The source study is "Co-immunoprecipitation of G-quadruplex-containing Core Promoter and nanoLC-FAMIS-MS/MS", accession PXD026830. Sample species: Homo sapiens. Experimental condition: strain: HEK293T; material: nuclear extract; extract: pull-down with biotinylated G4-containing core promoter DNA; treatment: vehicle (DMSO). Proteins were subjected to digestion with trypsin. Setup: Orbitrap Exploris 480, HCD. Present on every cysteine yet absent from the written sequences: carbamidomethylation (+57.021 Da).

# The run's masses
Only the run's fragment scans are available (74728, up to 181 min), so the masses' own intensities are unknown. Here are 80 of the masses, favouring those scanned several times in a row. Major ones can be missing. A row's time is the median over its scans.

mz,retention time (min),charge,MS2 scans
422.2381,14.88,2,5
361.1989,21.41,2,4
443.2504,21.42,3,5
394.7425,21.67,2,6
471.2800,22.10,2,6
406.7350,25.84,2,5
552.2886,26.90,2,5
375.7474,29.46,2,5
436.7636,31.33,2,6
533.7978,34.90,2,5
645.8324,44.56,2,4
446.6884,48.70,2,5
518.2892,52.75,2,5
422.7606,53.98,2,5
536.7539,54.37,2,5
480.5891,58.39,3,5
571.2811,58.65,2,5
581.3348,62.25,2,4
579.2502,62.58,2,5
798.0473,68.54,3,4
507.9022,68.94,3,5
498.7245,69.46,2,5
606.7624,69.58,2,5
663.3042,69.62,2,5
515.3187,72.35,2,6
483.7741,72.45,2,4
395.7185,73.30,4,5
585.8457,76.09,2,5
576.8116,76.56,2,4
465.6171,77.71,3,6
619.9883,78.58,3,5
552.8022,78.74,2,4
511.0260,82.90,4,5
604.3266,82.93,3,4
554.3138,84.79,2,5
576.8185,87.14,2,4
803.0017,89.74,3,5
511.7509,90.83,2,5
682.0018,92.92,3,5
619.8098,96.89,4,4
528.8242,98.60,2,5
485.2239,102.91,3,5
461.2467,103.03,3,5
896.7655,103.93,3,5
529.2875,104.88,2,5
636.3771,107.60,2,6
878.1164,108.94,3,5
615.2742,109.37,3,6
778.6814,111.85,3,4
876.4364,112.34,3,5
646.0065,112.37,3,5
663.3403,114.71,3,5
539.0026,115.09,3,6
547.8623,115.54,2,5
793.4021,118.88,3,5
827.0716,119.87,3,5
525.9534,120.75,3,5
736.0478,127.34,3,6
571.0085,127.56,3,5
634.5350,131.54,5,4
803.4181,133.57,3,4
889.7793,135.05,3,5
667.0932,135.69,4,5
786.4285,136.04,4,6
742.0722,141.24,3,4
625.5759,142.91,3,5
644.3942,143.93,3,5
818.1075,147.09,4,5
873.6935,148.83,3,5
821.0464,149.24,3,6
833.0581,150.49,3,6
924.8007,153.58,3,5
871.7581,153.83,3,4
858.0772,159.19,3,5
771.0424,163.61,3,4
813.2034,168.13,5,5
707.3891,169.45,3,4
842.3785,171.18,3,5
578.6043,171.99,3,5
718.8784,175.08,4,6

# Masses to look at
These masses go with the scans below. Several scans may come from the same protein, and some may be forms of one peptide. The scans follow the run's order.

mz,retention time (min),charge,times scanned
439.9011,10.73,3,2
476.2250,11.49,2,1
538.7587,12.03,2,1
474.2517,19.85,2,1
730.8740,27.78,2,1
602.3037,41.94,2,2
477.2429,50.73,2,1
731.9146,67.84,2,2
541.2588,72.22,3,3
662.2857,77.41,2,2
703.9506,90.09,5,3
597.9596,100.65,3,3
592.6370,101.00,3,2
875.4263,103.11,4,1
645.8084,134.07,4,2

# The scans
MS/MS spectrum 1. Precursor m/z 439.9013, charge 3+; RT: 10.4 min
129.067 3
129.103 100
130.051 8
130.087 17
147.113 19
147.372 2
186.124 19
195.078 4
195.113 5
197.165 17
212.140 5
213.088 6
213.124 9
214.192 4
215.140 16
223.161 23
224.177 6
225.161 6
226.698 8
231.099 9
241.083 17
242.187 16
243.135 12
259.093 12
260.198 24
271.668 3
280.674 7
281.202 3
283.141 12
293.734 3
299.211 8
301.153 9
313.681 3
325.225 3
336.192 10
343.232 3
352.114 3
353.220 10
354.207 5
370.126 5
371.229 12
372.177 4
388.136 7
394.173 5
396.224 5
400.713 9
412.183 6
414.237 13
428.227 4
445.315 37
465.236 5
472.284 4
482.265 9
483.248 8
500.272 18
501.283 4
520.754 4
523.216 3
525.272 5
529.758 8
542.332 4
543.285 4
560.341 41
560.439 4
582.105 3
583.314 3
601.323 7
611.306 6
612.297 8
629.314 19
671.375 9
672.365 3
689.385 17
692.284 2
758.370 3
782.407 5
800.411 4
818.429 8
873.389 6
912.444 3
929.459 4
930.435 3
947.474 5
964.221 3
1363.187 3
Proposed peptide: KLEEEEDGKLK
P(correct): 99%
Source protein: DNA topoisomerase 1 (TOP1, P11387)
Annotated peaks: 129.103 is y1-H2O+; 560.341 is y5+; 445.315 is y4+; 260.198 is y2+; 223.161 is y4++; 147.113 is y1+; 186.124 is internal-GK; 629.314 is b5+; 500.272 is b4+; 241.083 is internal-EE-H2O; 689.385 is y6+; 130.087 is y1-NH3+; 215.140 is internal-LE-CO; 242.187 is b2+; 414.237 is internal-DGKL; 243.135 is internal-LE; 259.093 is internal-EE; 371.229 is b3+; 336.192 is y6-H2O++; 353.220 is b3-H2O+; 482.265 is b4-H2O+; 400.713 is y7-H2O++; 301.153 is internal-DGK; 231.099 is internal-EE-CO; 671.375 is y6-H2O+; 529.758 is b9++; 818.429 is y7+; 483.248 is b4-NH3+; 299.211 is internal-GKL; 388.136 is internal-EEE; 280.674 is y5++; 601.323 is a5+; 225.161 is b2-NH3+; 611.306 is b5-H2O+; 873.389 is b7+; 224.177 is b2-H2O+; 947.474 is y8+; 370.126 is internal-EEE-H2O; 465.236 is y8-H2O++; 354.207 is b3-NH3+; 372.177 is internal-LEE; 929.459 is y8-H2O+; 542.332 is y5-H2O+; 520.754 is b9-H2O++; 800.411 is y7-H2O+; 214.192 is a2+; 930.435 is y8-NH3+; 672.365 is y6-NH3+; 343.232 is a3+; 271.668 is y5-H2O++

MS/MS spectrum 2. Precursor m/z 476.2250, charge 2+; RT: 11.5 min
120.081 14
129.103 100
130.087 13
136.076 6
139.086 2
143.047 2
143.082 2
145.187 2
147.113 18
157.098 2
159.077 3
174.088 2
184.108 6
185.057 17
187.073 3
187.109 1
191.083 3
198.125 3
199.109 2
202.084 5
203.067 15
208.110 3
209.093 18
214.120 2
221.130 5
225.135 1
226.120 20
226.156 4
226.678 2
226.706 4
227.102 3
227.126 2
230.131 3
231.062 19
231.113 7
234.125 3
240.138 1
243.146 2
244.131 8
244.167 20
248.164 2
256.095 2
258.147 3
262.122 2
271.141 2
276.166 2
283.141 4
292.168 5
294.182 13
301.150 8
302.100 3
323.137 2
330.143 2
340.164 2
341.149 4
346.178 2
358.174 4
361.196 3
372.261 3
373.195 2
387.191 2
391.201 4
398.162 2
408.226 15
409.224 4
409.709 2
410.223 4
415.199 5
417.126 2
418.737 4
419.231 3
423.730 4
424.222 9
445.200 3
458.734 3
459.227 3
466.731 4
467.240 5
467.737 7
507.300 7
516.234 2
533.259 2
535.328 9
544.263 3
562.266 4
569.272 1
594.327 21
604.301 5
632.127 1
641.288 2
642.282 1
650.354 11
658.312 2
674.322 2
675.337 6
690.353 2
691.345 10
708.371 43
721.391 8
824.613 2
Proposed peptide: DDADYKPK
P(correct): 99%
Source protein: DNA topoisomerase 1 (TOP1, P11387)
Annotated peaks: 129.103 is y1-H2O+; 244.167 is y2+; 231.062 is b2+; 147.113 is y1+; 203.067 is a2+; 130.087 is y1-NH3+; 650.354 is y5+; 535.328 is y4+; 721.391 is y6+; 136.076 is Y immonium; 226.156 is y2-H2O+; 361.196 is y6++; 302.100 is b3+; 372.261 is y3+; 417.126 is b4+; 409.709 is y7-H2O++

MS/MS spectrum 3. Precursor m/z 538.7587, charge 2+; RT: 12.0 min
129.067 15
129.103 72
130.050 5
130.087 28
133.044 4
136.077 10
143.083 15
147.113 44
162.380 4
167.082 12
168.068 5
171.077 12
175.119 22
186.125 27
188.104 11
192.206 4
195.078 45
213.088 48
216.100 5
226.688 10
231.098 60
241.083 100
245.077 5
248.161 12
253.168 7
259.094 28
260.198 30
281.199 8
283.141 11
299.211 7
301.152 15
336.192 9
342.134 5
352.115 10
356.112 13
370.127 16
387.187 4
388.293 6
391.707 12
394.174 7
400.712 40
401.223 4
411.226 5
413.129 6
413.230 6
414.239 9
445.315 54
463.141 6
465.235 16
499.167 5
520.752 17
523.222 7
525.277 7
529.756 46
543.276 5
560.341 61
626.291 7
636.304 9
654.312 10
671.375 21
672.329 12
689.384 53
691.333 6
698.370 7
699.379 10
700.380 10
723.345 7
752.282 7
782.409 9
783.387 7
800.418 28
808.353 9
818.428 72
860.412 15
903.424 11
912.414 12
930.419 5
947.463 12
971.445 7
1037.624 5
Against scan 1, the neutral mass is about 241.18 Da lighter. Shared peaks include scan 1's y1+, y2+, y4+, y5+, y6+, y7+ and y8+. Shifted by that mass: that scan's b4+ to 259.094 (b2+ here).
Proposed peptide: EEEEDGKLK
P(correct): 99%
Source protein: DNA topoisomerase 1 (TOP1, P11387)
Annotated peaks: 241.083 is b2-H2O+; 129.103 is y1-H2O+; 818.428 is y7+; 560.341 is y5+; 231.098 is a2+; 445.315 is y4+; 689.384 is y6+; 529.756 is parent-H2O++; 147.113 is y1+; 400.712 is y7-H2O++; 260.198 is y2+; 259.094 is b2+; 130.087 is y1-NH3+; 800.418 is y7-H2O+; 186.125 is internal-GK; 671.375 is y6-H2O+; 370.127 is b3-H2O+; 465.235 is y8-H2O++; 301.152 is internal-DGK; 947.463 is y8+; 336.192 is y6-H2O++; 414.239 is internal-DGKL; 299.211 is internal-GKL; 388.293 is y3+; 245.077 is internal-ED; 499.167 is b4-H2O+

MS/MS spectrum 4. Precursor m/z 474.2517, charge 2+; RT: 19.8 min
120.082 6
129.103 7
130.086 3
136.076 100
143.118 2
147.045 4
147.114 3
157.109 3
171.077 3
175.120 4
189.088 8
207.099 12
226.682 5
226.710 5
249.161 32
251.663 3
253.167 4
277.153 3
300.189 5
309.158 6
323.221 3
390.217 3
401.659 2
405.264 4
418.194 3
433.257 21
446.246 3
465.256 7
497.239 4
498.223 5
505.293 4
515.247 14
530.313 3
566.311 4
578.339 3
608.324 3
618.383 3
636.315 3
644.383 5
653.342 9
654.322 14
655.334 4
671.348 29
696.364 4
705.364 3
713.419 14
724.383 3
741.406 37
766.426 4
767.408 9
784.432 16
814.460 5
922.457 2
Proposed peptide: YLRPPNTS
P(correct): 98%
Source protein: Serine/arginine-rich splicing factor 10 (SRSF10, O75494)
Annotated peaks: 136.076 is Y immonium; 741.406 is b6+; 249.161 is a2+; 671.348 is y6+; 433.257 is b3+; 784.432 is y7+; 654.322 is y6-NH3+; 515.247 is y5+; 207.099 is y2+; 767.408 is y7-NH3+; 653.342 is y6-H2O+; 189.088 is y2-H2O+; 465.256 is internal-RPPN; 309.158 is internal-PPN; 498.223 is y5-NH3+; 497.239 is y5-H2O+; 766.426 is y7-H2O+; 405.264 is a3+; 418.194 is y4+; 530.313 is b4+; 724.383 is b6-NH3+; 277.153 is b2+

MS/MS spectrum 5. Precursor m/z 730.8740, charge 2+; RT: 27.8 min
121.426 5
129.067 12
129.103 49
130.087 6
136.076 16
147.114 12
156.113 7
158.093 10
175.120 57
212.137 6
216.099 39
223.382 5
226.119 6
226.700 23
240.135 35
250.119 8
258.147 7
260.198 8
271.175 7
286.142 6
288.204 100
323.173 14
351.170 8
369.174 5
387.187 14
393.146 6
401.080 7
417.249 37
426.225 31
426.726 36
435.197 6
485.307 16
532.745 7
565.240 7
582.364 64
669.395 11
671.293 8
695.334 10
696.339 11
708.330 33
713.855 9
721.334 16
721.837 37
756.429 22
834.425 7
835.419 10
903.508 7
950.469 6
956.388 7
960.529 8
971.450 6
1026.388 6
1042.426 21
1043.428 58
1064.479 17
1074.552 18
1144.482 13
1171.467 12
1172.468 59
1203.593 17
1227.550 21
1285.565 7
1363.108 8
Proposed peptide: EKENGFSSPPQIK
P(correct): 99%
Source protein: DNA topoisomerase 1 (TOP1, P11387)
Annotated peaks: 582.364 is y5+; 129.103 is y1-H2O+; 240.135 is b2-H2O+; 756.429 is y7+; 1074.552 is y10+; 1203.593 is y11+; 485.307 is y4+; 387.187 is b3+; 323.173 is internal-PPQ; 147.114 is y1+; 669.395 is y6+; 260.198 is y2+; 960.529 is y9+; 258.147 is b2+; 903.508 is y8+; 130.087 is y1-NH3+; 369.174 is b3-H2O+

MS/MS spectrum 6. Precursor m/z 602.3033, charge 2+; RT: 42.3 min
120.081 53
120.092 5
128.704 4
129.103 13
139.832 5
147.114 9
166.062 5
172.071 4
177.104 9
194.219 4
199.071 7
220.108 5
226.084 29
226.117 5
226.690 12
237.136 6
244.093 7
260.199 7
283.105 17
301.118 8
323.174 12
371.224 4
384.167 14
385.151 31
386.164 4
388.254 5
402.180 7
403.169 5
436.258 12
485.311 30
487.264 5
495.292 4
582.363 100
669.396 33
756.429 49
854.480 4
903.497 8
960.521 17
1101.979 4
Against scan 5, this peptide measures about 257.14 Da lighter. Recurring here: scan 5's y1+, y2+, y4+, y5+, y6+, y7+, y8+ and y9+.
Proposed peptide: ENGFSSPPQIK
P(correct): 99%
Source protein: DNA topoisomerase 1 (TOP1, P11387)
Annotated peaks: 582.363 is y5+; 120.081 is F immonium; 756.429 is y7+; 669.396 is y6+; 485.311 is y4+; 226.084 is b2-H2O+; 960.521 is y9+; 283.105 is b3-H2O+; 129.103 is y1-H2O+; 436.258 is internal-PPQI; 323.174 is internal-PPQ; 147.114 is y1+; 301.118 is b3+; 903.497 is y8+; 244.093 is b2+; 260.199 is y2+; 388.254 is y3+; 172.071 is internal-NG

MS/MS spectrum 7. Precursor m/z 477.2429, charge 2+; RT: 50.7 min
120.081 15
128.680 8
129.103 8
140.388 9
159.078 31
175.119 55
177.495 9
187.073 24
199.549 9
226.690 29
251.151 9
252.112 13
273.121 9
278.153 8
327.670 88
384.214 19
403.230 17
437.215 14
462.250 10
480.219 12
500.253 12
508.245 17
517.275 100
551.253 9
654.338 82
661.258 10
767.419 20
Proposed peptide: DALHNLDR
P(correct): 99%
Source protein: Serine/arginine-rich splicing factor 10 (SRSF10, O75494)
Annotated peaks: 517.275 is y4+; 327.670 is y5++; 654.338 is y5+; 175.119 is y1+; 159.078 is a2+; 187.073 is b2+; 767.419 is y6+; 384.214 is y6++; 403.230 is y3+; 437.215 is b4+; 252.112 is internal-HN; 500.253 is y4-NH3+; 480.219 is internal-HNLD; 251.151 is internal-LH; 551.253 is b5+; 273.121 is y2-NH3+

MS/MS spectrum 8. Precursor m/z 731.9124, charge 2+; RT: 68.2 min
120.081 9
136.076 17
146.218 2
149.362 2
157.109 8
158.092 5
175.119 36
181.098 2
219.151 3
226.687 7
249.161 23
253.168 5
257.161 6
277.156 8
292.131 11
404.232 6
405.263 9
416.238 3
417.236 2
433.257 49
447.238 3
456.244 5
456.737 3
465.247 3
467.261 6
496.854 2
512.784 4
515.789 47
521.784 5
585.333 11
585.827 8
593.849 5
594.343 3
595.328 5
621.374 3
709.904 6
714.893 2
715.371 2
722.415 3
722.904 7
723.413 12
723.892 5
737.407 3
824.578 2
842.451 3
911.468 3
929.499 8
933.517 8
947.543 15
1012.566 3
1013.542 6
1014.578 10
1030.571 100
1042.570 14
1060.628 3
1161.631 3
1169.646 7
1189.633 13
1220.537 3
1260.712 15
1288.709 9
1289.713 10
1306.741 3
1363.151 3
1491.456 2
Against scan 4, the neutral mass is about 515.32 Da heavier. Shared peaks include that scan's b2+ and b3+. Moved by the same mass: scan 4's y2+ to 722.415 (y6+ here), y4+ to 933.517 (y8+ here), y5+ to 1030.571 (y9+ here).
Proposed peptide: YLRPPNTSLFVR
P(correct): 99%
Source protein: Serine/arginine-rich splicing factor 10 (SRSF10, O75494)
Annotated peaks: 1030.571 is y9+; 433.257 is b3+; 515.789 is y9++; 175.119 is y1+; 249.161 is a2+; 136.076 is Y immonium; 1260.712 is a11+; 1042.570 is b9+; 1189.633 is b10+; 1289.713 is b11+ isotope; 1014.578 is a9+; 120.081 is F immonium; 1288.709 is b11+; 405.263 is a3+; 933.517 is y8+; 157.109 is y1-H2O+; 277.156 is b2+; 722.904 is parent-H2O++; 1169.646 is y10-NH3+; 1013.542 is y9-NH3+; 467.261 is y8++; 404.232 is y3-NH3+; 257.161 is y2-NH3+; 456.244 is b8-H2O++; 158.092 is y1-NH3+; 595.328 is b10++; 521.784 is b9++; 512.784 is b9-H2O++; 1012.566 is y9-H2O+; 465.247 is b8++; 621.374 is y5+; 456.737 is b8-NH3++; 722.415 is y6+; 842.451 is b7+; 911.468 is b8-H2O+

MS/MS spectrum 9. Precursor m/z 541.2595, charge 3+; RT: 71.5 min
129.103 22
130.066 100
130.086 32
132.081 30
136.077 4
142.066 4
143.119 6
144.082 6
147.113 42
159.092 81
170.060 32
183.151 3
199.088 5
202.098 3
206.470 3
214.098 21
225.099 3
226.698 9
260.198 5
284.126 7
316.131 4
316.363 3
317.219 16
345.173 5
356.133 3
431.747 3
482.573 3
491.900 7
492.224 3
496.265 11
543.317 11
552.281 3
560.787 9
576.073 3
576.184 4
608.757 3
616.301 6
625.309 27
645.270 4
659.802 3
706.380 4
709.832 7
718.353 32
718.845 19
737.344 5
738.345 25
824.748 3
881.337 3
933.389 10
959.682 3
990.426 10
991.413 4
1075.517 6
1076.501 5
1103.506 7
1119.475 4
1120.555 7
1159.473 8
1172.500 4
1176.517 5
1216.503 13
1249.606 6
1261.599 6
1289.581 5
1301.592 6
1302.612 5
Proposed peptide: WWEEERYPEGIK
P(correct): 99%
Source protein: DNA topoisomerase 1 (TOP1, P11387)
Annotated peaks: 159.092 is W immonium; 147.113 is y1+; 130.086 is y1-NH3+; 718.353 is y11++; 625.309 is y10++; 738.345 is b11++; 129.103 is y1-H2O+; 317.219 is y3+; 543.317 is y5+; 496.265 is y8++; 560.787 is y9++; 709.832 is y11-NH3++; 1120.555 is y9+; 284.126 is internal-PEG; 1249.606 is y10+; 616.301 is y10-H2O++; 260.198 is y2+; 345.173 is a2+; 1176.517 is b8+; 136.077 is Y immonium; 706.380 is y6+; 316.131 is internal-WE; 431.747 is y7++; 552.281 is y9-NH3++

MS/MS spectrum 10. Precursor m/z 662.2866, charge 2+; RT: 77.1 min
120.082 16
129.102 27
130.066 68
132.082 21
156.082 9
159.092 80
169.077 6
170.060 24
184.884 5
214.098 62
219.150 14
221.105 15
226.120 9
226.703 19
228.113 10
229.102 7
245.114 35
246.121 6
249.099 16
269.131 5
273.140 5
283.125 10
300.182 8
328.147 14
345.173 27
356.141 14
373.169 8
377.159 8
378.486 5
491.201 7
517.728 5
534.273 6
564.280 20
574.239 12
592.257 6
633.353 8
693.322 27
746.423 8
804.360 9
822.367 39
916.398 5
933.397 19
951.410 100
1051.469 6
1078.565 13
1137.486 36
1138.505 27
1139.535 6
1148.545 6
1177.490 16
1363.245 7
Compared with scan 9, this peptide measures about 298.20 Da lighter. Moved by the same mass: scan 9's y5+ to 245.114 (y2+ here), y9+ to 822.367 (y6+ here), y10+ to 951.410 (y7+ here).
Proposed peptide: WWEEERYPE
P(correct): 99%
Source protein: DNA topoisomerase 1 (TOP1, P11387)
Annotated peaks: 951.410 is y7+; 159.092 is W immonium; 822.367 is y6+; 1137.486 is y8+; 245.114 is y2+; 693.322 is y5+; 345.173 is a2+; 564.280 is y4+; 933.397 is y7-H2O+; 804.360 is y6-H2O+; 373.169 is b2+; 916.398 is b6+

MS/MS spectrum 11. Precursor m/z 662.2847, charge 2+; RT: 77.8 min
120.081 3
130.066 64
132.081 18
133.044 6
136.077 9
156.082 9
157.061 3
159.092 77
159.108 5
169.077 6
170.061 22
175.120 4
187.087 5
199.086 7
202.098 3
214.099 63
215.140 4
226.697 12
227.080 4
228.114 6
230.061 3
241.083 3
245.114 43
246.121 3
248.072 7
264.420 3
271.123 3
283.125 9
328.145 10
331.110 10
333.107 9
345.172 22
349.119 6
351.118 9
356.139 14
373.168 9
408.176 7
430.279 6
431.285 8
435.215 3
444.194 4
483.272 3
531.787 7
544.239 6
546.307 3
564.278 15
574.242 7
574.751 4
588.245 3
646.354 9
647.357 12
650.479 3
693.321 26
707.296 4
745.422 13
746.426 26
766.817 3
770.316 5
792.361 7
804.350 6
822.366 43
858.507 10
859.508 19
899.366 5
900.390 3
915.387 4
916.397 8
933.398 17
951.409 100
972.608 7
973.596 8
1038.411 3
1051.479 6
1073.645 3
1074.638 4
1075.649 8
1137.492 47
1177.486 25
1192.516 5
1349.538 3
The same precursor as scan 10. Recurring here: scan 10's b2+, b6+, y2+, y4+, y5+, y6+, y7+ and y8+.
Proposed peptide: WWEEERYPE
P(correct): 99%
Source protein: DNA topoisomerase 1 (TOP1, P11387)
Annotated peaks: 951.409 is y7+; 159.092 is W immonium; 1137.492 is y8+; 822.366 is y6+; 245.114 is y2+; 693.321 is y5+; 345.172 is a2+; 933.398 is y7-H2O+; 564.278 is y4+; 136.077 is Y immonium; 373.168 is b2+; 916.397 is b6+; 408.176 is y3+; 804.350 is y6-H2O+; 544.239 is internal-EEER; 899.366 is b6-NH3+

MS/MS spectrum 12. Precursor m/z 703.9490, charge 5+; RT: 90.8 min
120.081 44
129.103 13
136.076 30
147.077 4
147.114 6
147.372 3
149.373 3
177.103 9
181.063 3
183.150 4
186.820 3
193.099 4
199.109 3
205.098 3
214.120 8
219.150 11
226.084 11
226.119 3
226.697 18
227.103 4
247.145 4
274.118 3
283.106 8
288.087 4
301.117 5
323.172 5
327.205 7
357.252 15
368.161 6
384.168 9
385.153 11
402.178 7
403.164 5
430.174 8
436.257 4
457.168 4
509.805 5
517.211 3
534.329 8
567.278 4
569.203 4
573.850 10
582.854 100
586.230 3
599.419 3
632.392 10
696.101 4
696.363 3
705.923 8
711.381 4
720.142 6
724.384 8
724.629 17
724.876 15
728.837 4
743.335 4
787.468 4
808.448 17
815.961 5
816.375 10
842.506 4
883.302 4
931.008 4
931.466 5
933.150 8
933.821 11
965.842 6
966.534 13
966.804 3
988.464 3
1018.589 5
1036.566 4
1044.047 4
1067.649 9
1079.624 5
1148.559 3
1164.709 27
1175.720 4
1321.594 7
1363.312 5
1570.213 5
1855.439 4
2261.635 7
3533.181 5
Proposed peptide: ENGFSSPPQIKDEPEDDGYFVPPKEDIKPLK
P(correct): 90%
Source protein: DNA topoisomerase 1 (TOP1, P11387)
Annotated peaks: 582.854 is y10++; 120.081 is F immonium; 136.076 is Y immonium; 1164.709 is y10+; 357.252 is y3+; 129.103 is y1-H2O+; 226.084 is b2-H2O+; 219.150 is internal-FV-CO; 632.392 is y11++; 573.850 is y10-H2O++; 1067.649 is y9+; 177.103 is internal-GF-CO; 534.329 is y9++; 430.174 is b4-H2O+; 283.106 is b3-H2O+; 705.923 is y12++; 933.150 is y24+++; 147.114 is y1+; 368.161 is internal-GYF; 323.172 is internal-PPQ; 815.961 is y14++; 301.117 is b3+; 787.468 is y13++; 842.506 is y7+; 436.257 is internal-PPQI; 931.008 is y16++; 567.278 is internal-PPKED; 1044.047 is y18++; 227.103 is internal-EP; 247.145 is internal-FV; 199.109 is internal-EP-CO; 696.363 is y18+++; 205.098 is internal-GF; 517.211 is b5-H2O+; 226.119 is internal-PQ

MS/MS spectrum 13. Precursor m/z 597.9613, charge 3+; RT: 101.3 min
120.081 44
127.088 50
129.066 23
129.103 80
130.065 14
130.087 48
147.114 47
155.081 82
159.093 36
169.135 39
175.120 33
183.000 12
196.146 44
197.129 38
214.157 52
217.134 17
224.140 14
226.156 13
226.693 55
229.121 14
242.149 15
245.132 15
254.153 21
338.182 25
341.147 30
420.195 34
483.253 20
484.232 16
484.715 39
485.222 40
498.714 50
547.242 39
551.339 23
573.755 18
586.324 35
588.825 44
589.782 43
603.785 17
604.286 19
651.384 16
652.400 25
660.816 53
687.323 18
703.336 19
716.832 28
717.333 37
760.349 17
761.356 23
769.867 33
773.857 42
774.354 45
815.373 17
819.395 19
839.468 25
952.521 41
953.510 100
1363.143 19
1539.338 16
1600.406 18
Proposed peptide: GPVFAPPYEPLPENVK, carrying a potassium ion in place of a proton (+37.956 Da) at an undetermined site
P(correct): 40%
Source protein: DNA topoisomerase 1 (TOP1, P11387), if the peptide is right
Annotated peaks: 155.081 is b2+; 129.103 is y1-H2O+; 660.816 is y11++; 127.088 is a2+; 130.087 is y1-NH3+; 147.114 is y1+; 120.081 is F immonium; 586.324 is y5+; 769.867 is y13++; 341.147 is internal-PEN; 761.356 is y13-NH3++; 254.153 is b3+; 604.286 is y10-NH3++ isotope; 819.395 is y14++; 687.323 is y12-H2O++; 603.785 is y10-NH3++; 226.156 is a3+

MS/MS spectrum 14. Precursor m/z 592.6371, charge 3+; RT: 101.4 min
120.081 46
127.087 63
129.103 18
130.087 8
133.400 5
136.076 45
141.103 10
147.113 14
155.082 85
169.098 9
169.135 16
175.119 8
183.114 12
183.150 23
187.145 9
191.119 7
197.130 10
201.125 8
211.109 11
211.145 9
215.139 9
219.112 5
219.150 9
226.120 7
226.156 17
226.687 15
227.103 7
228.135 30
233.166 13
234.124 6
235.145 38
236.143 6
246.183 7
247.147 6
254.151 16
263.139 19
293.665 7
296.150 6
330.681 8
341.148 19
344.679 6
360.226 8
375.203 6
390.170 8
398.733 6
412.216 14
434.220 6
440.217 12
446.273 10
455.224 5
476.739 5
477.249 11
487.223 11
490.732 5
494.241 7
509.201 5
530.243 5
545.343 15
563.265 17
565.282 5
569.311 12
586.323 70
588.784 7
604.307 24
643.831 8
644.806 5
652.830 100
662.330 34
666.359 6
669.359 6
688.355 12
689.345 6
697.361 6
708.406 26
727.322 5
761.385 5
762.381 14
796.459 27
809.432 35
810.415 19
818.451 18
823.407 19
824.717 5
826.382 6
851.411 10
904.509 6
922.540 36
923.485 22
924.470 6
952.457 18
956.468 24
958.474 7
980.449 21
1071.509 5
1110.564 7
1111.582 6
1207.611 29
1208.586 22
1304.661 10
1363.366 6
Proposed peptide: GPVFAPPYEPLPENVK with a sodium ion in place of a proton (+21.982 Da) (unlocalised)
P(correct): 90%
Source protein: DNA topoisomerase 1 (TOP1, P11387)
Annotated peaks: 652.830 is y11++; 155.082 is b2+; 586.323 is y5+; 127.087 is a2+; 120.081 is F immonium; 136.076 is Y immonium; 1207.611 is y10+; 796.459 is y7+; 604.307 is y10++; 183.150 is internal-PL-CO; 980.449 is b9+; 341.148 is internal-PEN; 129.103 is y1-H2O+; 952.457 is a9+; 226.156 is a3+; 254.151 is b3+; 169.135 is internal-PV-CO; 147.113 is y1+; 688.355 is y12++; 440.217 is internal-PENV; 569.311 is b6+; 141.103 is internal-AP-CO; 1304.661 is y11+; 197.130 is internal-PV; 219.150 is internal-VF-CO; 169.098 is internal-AP; 211.145 is internal-PL; 360.226 is y3+; 643.831 is y11-H2O++; 130.087 is y1-NH3+; 1110.564 is y9+; 246.183 is y2+; 227.103 is internal-PE; 293.665 is y5++; 191.119 is internal-FA-CO; 236.143 is b3-H2O+; 247.147 is internal-VF; 398.733 is y7++; 666.359 is b7+; 509.201 is internal-PPYE[Cation:Na]; 219.112 is internal-FA

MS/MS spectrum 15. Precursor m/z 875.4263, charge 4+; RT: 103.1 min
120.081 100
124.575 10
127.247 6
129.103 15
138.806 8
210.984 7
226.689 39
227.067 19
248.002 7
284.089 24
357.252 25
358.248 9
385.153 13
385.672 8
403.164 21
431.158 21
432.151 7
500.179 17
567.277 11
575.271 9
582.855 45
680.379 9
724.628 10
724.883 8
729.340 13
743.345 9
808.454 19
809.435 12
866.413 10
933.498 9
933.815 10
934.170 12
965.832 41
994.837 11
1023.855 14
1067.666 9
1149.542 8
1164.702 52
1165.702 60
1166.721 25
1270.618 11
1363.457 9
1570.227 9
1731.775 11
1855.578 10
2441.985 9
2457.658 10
Proposed peptide: EN[Ammonia-loss]GFSSPPQIKDEPEDDGYFVPPKEDIKPLK
P(correct): 40%
Source protein: DNA topoisomerase 1 (TOP1, P11387), if the peptide is right
Annotated peaks: 120.081 is F immonium; 1165.702 is y10+ isotope; 1164.702 is y10+; 582.855 is y10++; 357.252 is y3+; 284.089 is b3+; 431.158 is b4+; 403.164 is a4+; 227.067 is b2+; 500.179 is b5-H2O+; 129.103 is y1-H2O+; 567.277 is internal-PPKED

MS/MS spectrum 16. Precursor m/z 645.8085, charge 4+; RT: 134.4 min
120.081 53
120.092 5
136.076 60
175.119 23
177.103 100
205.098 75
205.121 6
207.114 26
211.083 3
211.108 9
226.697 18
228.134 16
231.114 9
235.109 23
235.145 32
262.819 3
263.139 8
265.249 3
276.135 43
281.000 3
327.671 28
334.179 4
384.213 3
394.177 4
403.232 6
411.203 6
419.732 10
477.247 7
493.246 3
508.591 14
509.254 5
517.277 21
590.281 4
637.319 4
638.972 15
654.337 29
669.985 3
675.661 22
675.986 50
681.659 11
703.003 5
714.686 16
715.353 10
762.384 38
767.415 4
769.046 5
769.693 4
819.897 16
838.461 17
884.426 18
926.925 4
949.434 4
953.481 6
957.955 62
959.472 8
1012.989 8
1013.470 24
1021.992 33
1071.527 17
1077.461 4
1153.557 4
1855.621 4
Compared with scan 7, this peptide measures about 1626.73 Da heavier. The peaks in common include that scan's y1+, y3+, y4+, y5+, y5++, y6+ and y6++.
Proposed peptide: GFAYVQFEDVRDAEDALHNLDR
P(correct): 99%
Source protein: Serine/arginine-rich splicing factor 10 (SRSF10, O75494)
Annotated peaks: 177.103 is a2+; 205.098 is b2+; 957.955 is y16++; 136.076 is Y immonium; 120.081 is F immonium; 276.135 is b3+; 762.384 is y13++; 1021.992 is y17++; 235.145 is internal-YV-CO; 654.337 is y5+; 327.671 is y5++; 207.114 is internal-AY-CO; 1013.470 is y17-NH3++; 235.109 is internal-AY; 175.119 is y1+; 517.277 is y4+; 884.426 is y15++; 1071.527 is y18++; 838.461 is y7+; 714.686 is y18+++; 819.897 is y14++; 228.134 is internal-VQ; 638.972 is y16+++; 508.591 is y13+++; 681.659 is y17+++; 419.732 is y7++; 1012.989 is y17-H2O++; 263.139 is internal-YV; 477.247 is y8++; 403.232 is y3+; 953.481 is y8+; 769.046 is y19+++; 1153.557 is y10+; 949.434 is y16-NH3++; 767.415 is y6+; 334.179 is internal-AYV; 384.213 is y6++

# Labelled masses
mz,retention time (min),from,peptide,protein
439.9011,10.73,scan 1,KLEEEEDGKLK,TOP1
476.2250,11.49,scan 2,DDADYKPK,TOP1
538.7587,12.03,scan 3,EEEEDGKLK,TOP1
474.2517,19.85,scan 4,YLRPPNTS,SRSF10
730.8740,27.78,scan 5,EKENGFSSPPQIK,TOP1
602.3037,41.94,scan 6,ENGFSSPPQIK,TOP1
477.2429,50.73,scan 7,DALHNLDR,SRSF10
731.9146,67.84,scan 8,YLRPPNTSLFVR,SRSF10
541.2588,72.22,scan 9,WWEEERYPEGIK,TOP1
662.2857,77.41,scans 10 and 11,WWEEERYPE,TOP1
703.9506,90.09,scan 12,ENGFSSPPQIKDEPEDDGYFVPPKEDIKPLK,TOP1
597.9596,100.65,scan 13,GPVFAPPYEPLPENVK with a potassium ion in place of a proton (+37.956 Da); the site is not settled (only a guess),"TOP1, if the peptide is right"
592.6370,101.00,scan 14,"GPVFAPPYEPLPENVK and a sodium ion in place of a proton (+21.982 Da), position not fixed by the fragments",TOP1
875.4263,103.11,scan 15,EN[Ammonia-loss]GFSSPPQIKDEPEDDGYFVPPKEDIKPLK (only a guess),"TOP1, if the peptide is right"
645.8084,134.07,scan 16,GFAYVQFEDVRDAEDALHNLDR,SRSF10

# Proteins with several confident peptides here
- Scans 1, 2, 3, 5, 6, 9, 10, 11, 12 and 14: 9 peptides of DNA topoisomerase 1 (TOP1, P11387). These scans cover residues 105-137, 143-150, 164-174, 205-216 and 224-239 of its 765 residues. Scans 13 and 15 may belong here too.
- Scans 4, 7, 8 and 16: 4 peptides of Serine/arginine-rich splicing factor 10 (SRSF10, O75494). These scans cover residues 4-15 and 52-73 of its 262 residues.